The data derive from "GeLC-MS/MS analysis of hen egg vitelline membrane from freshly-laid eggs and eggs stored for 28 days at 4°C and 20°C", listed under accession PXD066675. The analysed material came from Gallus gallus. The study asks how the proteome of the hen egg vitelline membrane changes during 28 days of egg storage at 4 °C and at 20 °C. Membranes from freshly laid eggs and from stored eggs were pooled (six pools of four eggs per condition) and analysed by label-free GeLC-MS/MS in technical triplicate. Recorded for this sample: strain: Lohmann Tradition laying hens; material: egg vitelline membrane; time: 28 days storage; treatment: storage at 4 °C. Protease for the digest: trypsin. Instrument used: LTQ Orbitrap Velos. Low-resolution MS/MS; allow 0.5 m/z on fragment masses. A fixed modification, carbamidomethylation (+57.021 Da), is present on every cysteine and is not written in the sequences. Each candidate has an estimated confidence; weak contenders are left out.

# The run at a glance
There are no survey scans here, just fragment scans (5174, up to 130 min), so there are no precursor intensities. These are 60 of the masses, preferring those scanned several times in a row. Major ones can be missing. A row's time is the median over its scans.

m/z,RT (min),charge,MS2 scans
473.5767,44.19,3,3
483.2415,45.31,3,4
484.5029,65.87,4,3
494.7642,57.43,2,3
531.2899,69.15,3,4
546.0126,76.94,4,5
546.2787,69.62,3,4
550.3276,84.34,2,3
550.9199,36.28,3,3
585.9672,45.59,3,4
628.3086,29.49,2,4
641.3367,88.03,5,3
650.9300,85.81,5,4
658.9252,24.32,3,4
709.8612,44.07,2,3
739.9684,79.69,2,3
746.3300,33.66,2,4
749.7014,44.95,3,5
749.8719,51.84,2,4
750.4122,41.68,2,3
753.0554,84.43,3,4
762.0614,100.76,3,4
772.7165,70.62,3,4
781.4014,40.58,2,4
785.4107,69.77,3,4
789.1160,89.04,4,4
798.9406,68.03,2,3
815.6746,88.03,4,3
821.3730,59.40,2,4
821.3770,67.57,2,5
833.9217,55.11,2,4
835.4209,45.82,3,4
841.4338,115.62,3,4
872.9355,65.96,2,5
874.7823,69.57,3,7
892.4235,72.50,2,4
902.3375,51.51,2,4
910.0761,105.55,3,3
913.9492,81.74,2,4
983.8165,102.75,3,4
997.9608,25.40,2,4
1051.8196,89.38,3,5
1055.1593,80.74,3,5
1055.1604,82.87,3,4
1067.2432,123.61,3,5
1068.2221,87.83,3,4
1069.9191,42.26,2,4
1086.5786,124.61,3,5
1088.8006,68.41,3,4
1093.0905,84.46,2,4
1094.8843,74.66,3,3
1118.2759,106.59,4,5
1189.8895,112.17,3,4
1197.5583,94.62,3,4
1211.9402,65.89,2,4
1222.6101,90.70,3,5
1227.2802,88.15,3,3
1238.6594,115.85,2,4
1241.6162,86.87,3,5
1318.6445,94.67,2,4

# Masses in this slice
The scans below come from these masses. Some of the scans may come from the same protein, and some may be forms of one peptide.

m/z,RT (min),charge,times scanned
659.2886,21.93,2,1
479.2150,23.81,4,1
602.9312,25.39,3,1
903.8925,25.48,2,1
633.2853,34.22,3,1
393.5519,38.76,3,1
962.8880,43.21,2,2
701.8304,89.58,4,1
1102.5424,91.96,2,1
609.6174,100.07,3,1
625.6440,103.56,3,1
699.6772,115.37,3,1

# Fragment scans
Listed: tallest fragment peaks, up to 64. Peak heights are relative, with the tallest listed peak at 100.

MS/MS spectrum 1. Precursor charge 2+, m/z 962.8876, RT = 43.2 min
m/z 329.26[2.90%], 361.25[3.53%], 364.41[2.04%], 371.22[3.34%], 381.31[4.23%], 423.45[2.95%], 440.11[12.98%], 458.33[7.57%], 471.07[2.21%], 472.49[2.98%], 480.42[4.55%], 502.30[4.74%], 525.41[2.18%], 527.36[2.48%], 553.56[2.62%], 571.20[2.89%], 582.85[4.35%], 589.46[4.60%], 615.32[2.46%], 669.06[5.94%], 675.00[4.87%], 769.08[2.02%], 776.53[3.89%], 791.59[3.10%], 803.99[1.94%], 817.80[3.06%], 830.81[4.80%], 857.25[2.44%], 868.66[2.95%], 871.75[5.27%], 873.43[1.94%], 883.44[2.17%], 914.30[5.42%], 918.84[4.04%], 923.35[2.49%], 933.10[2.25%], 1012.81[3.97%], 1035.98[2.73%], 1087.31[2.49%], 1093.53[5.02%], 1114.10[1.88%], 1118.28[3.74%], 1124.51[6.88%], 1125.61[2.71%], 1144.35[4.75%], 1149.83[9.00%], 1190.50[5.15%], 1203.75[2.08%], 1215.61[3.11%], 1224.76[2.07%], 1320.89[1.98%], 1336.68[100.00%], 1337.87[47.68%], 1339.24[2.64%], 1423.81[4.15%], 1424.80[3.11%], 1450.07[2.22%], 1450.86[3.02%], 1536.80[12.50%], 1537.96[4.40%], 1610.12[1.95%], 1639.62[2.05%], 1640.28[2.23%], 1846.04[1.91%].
Interpretation: ECVSLPDCTSCNPEEK (high, 90%)
Ion assignments: {"a3": 361.25, "b3-H2O": 371.22, "b4-H2O": 458.33, "y4": 502.30, "b5": 589.46, "y11²⁺": 669.06, "y13²⁺": 769.08, "y6": 776.53, "y9": 1124.51, "y9 iso1": 1125.61, "b10": 1149.83, "y11": 1336.68, "y11 iso1": 1337.87, "b12": 1423.81, "b12 iso1": 1424.80, "y13": 1536.80, "y13 iso1": 1537.96}

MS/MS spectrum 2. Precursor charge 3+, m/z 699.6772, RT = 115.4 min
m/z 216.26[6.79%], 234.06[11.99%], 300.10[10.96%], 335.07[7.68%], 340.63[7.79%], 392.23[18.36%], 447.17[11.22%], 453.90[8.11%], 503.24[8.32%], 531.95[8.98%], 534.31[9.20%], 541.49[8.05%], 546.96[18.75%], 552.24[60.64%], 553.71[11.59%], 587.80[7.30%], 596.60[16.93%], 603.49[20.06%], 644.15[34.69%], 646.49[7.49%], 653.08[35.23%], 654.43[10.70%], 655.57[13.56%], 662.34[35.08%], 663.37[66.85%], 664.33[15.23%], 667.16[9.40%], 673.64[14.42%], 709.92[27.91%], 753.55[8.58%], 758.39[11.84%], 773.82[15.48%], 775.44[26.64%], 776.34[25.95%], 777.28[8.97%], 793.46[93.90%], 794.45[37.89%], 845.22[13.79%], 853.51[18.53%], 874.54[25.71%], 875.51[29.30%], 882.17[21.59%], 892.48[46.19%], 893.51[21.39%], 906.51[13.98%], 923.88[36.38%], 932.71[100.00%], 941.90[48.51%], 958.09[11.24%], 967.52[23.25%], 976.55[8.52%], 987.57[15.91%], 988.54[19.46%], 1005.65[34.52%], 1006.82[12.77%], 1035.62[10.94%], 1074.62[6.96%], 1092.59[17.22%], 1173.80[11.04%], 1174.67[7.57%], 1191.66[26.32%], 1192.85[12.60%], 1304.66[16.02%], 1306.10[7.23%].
Interpretation: NTDDTFVVIGEIIQCGTSK (very high, 99%)
Ion assignments: {"y2": 234.06, "y3": 335.07, "y6²⁺": 340.63, "y4": 392.23, "y8²⁺": 453.90, "b9²⁺": 503.24, "b10²⁺": 531.95, "y5-H2O": 534.31, "y10²⁺": 546.96, "y5": 552.24, "b11²⁺": 596.60, "y11²⁺": 603.49, "b12-H2O²⁺ or y12-H2O²⁺": 644.15, "y12²⁺ or b12²⁺": 653.08, "y6-H2O": 662.34, "y6-NH3": 663.37, "y6-NH3 iso1": 664.33, "b14²⁺": 773.82, "b7-H2O or y7-H2O": 775.44, "y7": 793.46, "y7 iso1": 794.45, "b15²⁺": 853.51, "b8-H2O": 874.54, "b16²⁺": 882.17, "b8": 892.48, "b8 iso1": 893.51, "y8": 906.51, "b17-H2O²⁺": 923.88, "b17²⁺": 932.71, "y17²⁺": 941.90, "b9-H2O": 987.57, "b9": 1005.65, "b9 iso1": 1006.82, "y9": 1035.62, "y10-H2O": 1074.62, "y10": 1092.59, "b11": 1191.66, "b11 iso1": 1192.85, "b12 or y12": 1304.66}

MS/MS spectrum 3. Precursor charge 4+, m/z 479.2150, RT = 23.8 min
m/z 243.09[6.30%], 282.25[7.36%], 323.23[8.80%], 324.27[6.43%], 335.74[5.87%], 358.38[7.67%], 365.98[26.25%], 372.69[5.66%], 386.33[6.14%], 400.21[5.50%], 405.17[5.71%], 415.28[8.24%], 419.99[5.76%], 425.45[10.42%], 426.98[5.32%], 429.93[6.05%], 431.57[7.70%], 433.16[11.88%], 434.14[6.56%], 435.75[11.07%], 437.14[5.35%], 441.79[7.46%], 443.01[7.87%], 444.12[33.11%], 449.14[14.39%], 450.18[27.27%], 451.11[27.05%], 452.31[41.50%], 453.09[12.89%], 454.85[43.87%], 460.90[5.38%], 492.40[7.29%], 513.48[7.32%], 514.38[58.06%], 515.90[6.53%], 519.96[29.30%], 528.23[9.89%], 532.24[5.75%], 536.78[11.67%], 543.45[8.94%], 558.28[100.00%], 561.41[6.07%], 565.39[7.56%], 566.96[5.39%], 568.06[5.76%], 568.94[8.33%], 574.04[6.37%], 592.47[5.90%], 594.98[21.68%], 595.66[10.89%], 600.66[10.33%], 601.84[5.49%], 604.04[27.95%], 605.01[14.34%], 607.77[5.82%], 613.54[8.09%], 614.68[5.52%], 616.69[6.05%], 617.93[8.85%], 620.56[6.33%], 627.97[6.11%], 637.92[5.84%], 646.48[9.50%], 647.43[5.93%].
Interpretation: NQDQHGSFKM[Oxidation]CLNYR (high, 90%)
Ion assignments: {"b2": 243.09, "y3": 452.31, "y13³⁺": 558.28, "y9²⁺": 617.93, "y10²⁺": 646.48}

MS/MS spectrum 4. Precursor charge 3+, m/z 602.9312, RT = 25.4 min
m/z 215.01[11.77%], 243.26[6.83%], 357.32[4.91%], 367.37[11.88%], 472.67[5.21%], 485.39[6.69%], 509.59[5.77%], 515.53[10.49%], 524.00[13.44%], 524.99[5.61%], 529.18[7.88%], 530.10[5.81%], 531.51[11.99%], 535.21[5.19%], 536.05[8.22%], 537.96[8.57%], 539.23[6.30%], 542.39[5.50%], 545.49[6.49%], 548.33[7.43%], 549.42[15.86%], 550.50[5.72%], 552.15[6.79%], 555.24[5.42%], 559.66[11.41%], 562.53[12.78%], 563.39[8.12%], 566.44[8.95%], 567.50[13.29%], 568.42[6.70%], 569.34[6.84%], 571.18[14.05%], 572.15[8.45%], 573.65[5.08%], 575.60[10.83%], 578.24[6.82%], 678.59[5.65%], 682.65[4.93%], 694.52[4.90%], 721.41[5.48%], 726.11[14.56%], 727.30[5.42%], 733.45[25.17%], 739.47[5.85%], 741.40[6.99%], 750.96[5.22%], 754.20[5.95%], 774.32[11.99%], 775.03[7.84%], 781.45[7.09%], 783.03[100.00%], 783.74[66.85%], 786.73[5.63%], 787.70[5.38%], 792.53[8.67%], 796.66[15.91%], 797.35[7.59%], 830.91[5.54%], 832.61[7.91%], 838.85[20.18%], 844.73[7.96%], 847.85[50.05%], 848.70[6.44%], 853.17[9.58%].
Interpretation: IENYQHCEPSELCK (very high, 98%)
Ion assignments: {"a2": 215.01, "b2": 243.26, "b3": 357.32, "y6²⁺": 367.37, "b8²⁺": 537.96, "y4": 549.42, "y4 iso1": 550.50, "y11²⁺": 726.11, "y6": 733.45, "b12²⁺": 750.96, "y12²⁺": 783.03, "b13²⁺": 830.91, "y13²⁺": 847.85}

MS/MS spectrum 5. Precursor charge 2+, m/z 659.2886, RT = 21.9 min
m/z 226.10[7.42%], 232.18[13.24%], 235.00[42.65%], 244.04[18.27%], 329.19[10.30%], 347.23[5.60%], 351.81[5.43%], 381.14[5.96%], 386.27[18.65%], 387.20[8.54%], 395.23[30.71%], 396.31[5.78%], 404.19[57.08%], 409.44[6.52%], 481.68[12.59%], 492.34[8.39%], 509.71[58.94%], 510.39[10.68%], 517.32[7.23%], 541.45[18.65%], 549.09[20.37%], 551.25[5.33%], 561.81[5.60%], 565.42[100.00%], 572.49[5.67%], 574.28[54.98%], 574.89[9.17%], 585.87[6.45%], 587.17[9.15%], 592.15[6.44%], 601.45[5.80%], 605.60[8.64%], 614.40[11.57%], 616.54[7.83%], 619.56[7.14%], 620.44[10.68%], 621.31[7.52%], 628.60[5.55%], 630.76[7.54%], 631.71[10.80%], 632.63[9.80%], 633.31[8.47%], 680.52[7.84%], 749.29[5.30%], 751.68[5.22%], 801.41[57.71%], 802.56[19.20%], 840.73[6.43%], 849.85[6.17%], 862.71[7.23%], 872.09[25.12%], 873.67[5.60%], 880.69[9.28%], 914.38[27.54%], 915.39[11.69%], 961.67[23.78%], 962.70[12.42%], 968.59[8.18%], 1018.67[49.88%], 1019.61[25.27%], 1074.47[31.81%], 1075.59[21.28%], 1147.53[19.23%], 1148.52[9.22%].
Interpretation: GLEGCYPHCPK (very high, 99%)
Ion assignments: {"y2-H2O": 226.10, "y2": 244.04, "a4": 329.19, "y3-H2O": 386.27, "y3": 404.19, "y8²⁺": 509.71, "b5": 517.32, "y4": 541.45, "y9-H2O²⁺": 565.42, "y9²⁺": 574.28, "y10²⁺": 630.76, "b6": 680.52, "a7": 749.29, "y6": 801.41, "y6 iso1": 802.56, "b8": 914.38, "b8 iso1": 915.39, "y7": 961.67, "y7 iso1": 962.70, "y8": 1018.67, "y8 iso1": 1019.61, "b9": 1074.47, "b9 iso1": 1075.59, "y9": 1147.53, "y9 iso1": 1148.52}

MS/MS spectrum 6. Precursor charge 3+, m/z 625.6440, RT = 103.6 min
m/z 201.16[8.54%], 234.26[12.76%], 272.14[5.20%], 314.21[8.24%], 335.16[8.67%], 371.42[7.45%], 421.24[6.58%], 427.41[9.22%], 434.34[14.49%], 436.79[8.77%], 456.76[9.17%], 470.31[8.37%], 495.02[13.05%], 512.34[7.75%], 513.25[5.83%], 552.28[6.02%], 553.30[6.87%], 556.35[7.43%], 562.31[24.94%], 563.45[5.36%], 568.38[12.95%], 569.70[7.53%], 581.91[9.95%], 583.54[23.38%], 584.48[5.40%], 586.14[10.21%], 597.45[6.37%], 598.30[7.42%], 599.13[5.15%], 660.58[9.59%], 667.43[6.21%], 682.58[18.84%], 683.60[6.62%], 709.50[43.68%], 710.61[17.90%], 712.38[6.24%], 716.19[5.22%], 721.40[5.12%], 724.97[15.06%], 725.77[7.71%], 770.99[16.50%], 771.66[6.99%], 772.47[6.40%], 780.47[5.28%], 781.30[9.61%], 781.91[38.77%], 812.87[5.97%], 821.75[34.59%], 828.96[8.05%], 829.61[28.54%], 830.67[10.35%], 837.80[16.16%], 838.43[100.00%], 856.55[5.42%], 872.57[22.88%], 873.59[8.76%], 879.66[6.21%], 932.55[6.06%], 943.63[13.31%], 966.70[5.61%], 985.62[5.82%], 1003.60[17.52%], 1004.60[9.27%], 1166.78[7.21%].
Interpretation: SILIEDTCAYFQVTSK (very high, 99%)
Ion assignments: {"b2": 201.16, "y2": 234.26, "b3": 314.21, "y3": 335.16, "b4": 427.41, "y4": 434.34, "y7²⁺": 436.79, "y9²⁺": 552.28, "b5": 556.35, "y5": 562.31, "y5 iso1": 563.45, "y11²⁺": 660.58, "y6": 709.50, "y6 iso1": 710.61, "b12-H2O²⁺": 712.38, "b12²⁺": 721.40, "y12²⁺": 724.97, "b13²⁺": 770.99, "y13²⁺": 781.30, "b14²⁺": 821.75, "y14-H2O²⁺": 828.96, "y7": 872.57, "y7 iso1": 873.59, "b8": 932.55, "y8": 943.63, "b9-H2O": 985.62, "b9": 1003.60, "b9 iso1": 1004.60, "b10": 1166.78}

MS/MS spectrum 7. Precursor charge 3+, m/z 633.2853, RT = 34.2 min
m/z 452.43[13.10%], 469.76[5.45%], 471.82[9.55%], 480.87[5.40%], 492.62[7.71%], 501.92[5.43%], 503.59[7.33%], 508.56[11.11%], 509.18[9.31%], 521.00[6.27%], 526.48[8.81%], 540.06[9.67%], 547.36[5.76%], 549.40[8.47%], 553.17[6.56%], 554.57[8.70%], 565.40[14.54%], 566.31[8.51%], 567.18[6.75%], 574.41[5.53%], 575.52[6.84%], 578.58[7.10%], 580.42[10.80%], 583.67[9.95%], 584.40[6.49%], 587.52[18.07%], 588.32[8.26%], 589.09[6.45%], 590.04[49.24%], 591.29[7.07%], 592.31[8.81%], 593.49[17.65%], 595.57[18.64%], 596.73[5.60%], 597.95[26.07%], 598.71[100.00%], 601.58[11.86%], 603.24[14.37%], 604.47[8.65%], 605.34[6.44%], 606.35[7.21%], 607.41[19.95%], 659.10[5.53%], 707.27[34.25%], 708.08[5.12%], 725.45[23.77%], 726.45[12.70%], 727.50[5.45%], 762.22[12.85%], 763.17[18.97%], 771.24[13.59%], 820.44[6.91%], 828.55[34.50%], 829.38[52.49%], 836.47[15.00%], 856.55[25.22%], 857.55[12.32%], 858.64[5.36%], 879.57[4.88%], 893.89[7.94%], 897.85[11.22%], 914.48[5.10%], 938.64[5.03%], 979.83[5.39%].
Interpretation: NQDQHGSFKMCLNYR (very high, 99%)
Ion assignments: {"y3": 452.43, "y4": 565.40, "b10²⁺": 587.52, "b5-NH3": 606.35, "y11²⁺": 707.27, "y5": 725.45, "y5 iso1": 726.45, "y12²⁺": 771.24, "y13²⁺": 828.55, "y6": 856.55, "y6 iso1": 857.55, "b8": 914.48}

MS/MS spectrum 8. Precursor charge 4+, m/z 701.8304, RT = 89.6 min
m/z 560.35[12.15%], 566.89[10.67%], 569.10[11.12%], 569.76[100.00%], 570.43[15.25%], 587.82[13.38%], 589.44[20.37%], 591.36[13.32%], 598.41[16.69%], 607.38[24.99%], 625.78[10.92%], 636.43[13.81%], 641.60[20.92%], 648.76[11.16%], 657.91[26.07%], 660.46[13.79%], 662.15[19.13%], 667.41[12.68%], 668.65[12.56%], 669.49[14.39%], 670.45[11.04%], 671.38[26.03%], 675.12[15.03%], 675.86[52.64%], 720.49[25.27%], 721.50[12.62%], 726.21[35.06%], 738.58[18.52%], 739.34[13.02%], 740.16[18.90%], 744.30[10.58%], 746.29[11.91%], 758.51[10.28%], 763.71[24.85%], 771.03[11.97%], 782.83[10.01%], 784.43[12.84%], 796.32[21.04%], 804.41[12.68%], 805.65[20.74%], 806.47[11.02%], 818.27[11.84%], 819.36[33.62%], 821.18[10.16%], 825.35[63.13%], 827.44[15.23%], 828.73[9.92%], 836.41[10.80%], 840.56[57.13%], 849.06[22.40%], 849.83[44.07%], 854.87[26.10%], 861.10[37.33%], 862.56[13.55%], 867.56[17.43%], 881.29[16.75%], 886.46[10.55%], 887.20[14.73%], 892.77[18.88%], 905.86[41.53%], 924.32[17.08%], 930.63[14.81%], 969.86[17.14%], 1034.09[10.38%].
Interpretation: SRNDFTTRGQSVEMSIQEFGNSWK (very high, 99%)
Ion assignments: {"y5": 591.36, "b14²⁺": 805.65, "b15²⁺": 849.06, "b16²⁺": 905.86}

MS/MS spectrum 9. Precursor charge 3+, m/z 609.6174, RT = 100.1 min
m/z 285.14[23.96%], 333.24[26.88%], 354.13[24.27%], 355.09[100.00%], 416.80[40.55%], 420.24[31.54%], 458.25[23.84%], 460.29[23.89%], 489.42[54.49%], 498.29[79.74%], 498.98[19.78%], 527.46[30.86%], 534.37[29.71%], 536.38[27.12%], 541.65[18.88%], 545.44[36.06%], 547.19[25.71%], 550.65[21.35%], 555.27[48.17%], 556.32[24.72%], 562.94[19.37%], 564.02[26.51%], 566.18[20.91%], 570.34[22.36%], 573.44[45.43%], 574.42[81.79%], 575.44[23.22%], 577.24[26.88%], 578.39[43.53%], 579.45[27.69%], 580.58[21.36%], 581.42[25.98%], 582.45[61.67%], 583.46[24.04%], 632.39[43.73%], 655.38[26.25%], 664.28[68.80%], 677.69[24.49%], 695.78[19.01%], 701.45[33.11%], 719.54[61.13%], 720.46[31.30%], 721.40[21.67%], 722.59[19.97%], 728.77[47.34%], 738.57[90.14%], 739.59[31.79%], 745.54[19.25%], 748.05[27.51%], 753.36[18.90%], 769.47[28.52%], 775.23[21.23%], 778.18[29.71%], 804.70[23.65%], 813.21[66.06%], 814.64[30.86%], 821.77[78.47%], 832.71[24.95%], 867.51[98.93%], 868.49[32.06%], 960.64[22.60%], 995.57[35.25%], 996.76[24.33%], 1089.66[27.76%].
Interpretation: GQSVEMSIQEFGNSWK (very high, 99%)
Ion assignments: {"y2": 333.24, "b8²⁺": 416.80, "y3": 420.24, "y8²⁺": 498.29, "y4": 534.37, "b10-H2O²⁺": 536.38, "b10²⁺": 545.44, "y9²⁺": 555.27, "b6": 632.39, "y11²⁺": 664.28, "b7": 719.54, "b7 iso1": 720.46, "y12²⁺": 728.77, "y6": 738.57, "y6 iso1": 739.59, "b14²⁺": 748.05, "y13²⁺": 778.18, "y14²⁺": 821.77, "y7": 867.51, "y7 iso1": 868.49, "b9": 960.64, "y8": 995.57, "y8 iso1": 996.76, "b10": 1089.66}

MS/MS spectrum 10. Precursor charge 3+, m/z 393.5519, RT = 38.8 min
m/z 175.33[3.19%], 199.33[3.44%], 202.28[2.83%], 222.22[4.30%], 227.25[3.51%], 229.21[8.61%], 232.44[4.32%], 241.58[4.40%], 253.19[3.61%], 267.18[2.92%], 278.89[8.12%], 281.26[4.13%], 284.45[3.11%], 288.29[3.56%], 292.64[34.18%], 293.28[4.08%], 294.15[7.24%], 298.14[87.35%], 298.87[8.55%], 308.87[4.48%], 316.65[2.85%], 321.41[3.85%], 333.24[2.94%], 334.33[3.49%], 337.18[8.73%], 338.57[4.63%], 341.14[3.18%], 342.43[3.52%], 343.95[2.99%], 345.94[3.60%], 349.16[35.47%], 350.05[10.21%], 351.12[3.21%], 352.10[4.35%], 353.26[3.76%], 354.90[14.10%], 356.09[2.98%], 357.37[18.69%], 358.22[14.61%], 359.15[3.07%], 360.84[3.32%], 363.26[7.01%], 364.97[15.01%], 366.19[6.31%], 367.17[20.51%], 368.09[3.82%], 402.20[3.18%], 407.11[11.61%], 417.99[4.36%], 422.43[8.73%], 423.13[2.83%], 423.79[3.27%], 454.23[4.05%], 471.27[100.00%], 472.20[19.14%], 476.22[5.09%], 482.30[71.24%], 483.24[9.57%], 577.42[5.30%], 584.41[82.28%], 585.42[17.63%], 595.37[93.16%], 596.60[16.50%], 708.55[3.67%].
Interpretation: KNDLILDGYK (very high, 99%)
Ion assignments: {"b5²⁺": 292.64, "y5²⁺": 298.14, "b6²⁺ or y3-H2O": 349.16, "y6²⁺": 354.90, "y3": 367.17, "y3 iso1": 368.09, "b7²⁺": 407.11, "b4-NH3": 454.23, "b4": 471.27, "b4 iso1": 472.20, "y4": 482.30, "y4 iso1": 483.24, "b5": 584.41, "b5 iso1": 585.42, "y5": 595.37}

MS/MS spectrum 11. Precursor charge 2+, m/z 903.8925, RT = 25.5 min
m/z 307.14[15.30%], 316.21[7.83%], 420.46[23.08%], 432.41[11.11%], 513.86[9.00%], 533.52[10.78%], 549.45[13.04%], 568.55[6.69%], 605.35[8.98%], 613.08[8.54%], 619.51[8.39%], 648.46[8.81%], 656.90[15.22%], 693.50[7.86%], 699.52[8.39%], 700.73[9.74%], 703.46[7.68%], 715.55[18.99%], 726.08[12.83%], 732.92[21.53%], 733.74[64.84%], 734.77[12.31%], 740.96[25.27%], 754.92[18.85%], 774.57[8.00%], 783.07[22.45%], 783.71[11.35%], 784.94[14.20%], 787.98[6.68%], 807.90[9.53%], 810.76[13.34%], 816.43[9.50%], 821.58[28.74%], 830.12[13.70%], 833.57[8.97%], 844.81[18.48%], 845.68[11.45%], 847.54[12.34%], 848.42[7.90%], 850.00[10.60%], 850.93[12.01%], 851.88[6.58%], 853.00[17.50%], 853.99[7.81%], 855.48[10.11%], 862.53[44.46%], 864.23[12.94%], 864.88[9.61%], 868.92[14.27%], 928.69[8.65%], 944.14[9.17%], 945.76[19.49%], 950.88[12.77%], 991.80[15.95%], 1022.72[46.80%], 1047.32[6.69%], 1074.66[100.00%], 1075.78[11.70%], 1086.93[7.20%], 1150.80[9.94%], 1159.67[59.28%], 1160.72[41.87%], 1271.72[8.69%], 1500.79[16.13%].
The same neutral mass as scan 4, at another charge and at about the same time. Recurring here: scan 4's y4, y6, y11²⁺, y12²⁺ and y13²⁺.
Interpretation: IENYQHCEPSELCK (very high, 99%)
Ion assignments: {"y2": 307.14, "y3": 420.46, "y4": 549.45, "y5-NH3": 619.51, "b5": 648.46, "y6-H2O": 715.55, "y11²⁺": 726.08, "y6": 733.74, "y6 iso1": 734.77, "y12²⁺": 783.07, "y13²⁺": 847.54, "y7": 862.53, "y8": 1022.72, "b8": 1074.66, "b8 iso1": 1075.78, "y9": 1159.67, "y9 iso1": 1160.72, "b12": 1500.79}

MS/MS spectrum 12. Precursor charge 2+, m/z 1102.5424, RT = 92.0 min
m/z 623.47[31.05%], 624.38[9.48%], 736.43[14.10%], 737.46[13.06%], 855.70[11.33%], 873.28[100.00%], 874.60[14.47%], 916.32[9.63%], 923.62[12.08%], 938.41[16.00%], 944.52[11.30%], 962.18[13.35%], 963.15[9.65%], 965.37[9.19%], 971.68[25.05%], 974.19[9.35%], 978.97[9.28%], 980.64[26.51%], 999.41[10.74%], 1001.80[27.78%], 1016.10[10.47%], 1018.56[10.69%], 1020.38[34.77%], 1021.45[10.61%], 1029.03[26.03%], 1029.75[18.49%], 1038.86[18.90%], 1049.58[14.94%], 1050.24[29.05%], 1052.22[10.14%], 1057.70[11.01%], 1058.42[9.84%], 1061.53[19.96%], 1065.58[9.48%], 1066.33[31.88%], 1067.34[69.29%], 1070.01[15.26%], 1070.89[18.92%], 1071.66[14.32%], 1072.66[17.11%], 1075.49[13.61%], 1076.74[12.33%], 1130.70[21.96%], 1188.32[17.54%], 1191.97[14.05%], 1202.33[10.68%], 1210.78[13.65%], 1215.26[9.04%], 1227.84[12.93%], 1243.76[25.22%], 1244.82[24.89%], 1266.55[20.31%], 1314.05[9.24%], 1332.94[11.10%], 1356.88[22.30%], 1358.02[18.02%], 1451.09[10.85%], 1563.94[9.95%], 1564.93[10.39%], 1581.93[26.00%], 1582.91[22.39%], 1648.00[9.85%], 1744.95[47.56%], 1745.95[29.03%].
Interpretation: FPNTPYQLLEQHITCNTK (very high, 99%)
Ion assignments: {"y5": 623.47, "y5 iso1": 624.38, "y6": 736.43, "y14²⁺": 873.28, "y15²⁺": 923.62, "b8-NH3": 944.52, "y16²⁺": 980.64, "y17-H2O²⁺": 1020.38, "b9-NH3": 1057.70, "y9": 1130.70, "y10": 1243.76, "y10 iso1": 1244.82, "y11": 1356.88, "y11 iso1": 1358.02, "b13-H2O": 1563.94, "b13-NH3": 1564.93, "b13": 1581.93, "b13 iso1": 1582.91, "y13": 1648.00, "y14": 1744.95, "y14 iso1": 1745.95}

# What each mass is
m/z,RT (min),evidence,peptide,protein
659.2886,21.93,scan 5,GLEGCYPHCPK,MUC5ACL
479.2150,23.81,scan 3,NQDQHGSFKM[Oxidation]CLNYR,MUC5ACL
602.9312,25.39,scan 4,IENYQHCEPSELCK,MUC5B
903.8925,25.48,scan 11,IENYQHCEPSELCK,MUC5B
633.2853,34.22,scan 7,NQDQHGSFKMCLNYR,MUC5ACL
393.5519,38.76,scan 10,KNDLILDGYK,MUC5B
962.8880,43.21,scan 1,ECVSLPDCTSCNPEEK,MUC5B
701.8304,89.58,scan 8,SRNDFTTRGQSVEMSIQEFGNSWK,MUC5B
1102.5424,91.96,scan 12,FPNTPYQLLEQHITCNTK,MUC5ACL
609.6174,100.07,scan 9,GQSVEMSIQEFGNSWK,MUC5B
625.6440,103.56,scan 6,SILIEDTCAYFQVTSK,MUC5B
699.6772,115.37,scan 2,NTDDTFVVIGEIIQCGTSK,MUC5B

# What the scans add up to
- Scans 1, 2, 4, 6, 8, 9, 10 and 11: 7 peptides of Mucin-5B (MUC5B, Q98UI9). These scans cover residues 122-137, 174-183, 429-447, 1004-1027, 1183-1198 and 1622-1635 of its 2108 residues.
- Scans 3, 5, 7 and 12: 3 peptides of VWFD domain-containing protein (MUC5ACL, A0A8V0ZNE4). These scans cover residues 1205-1215, 1728-1745 and 1978-1992 of its 2139 residues.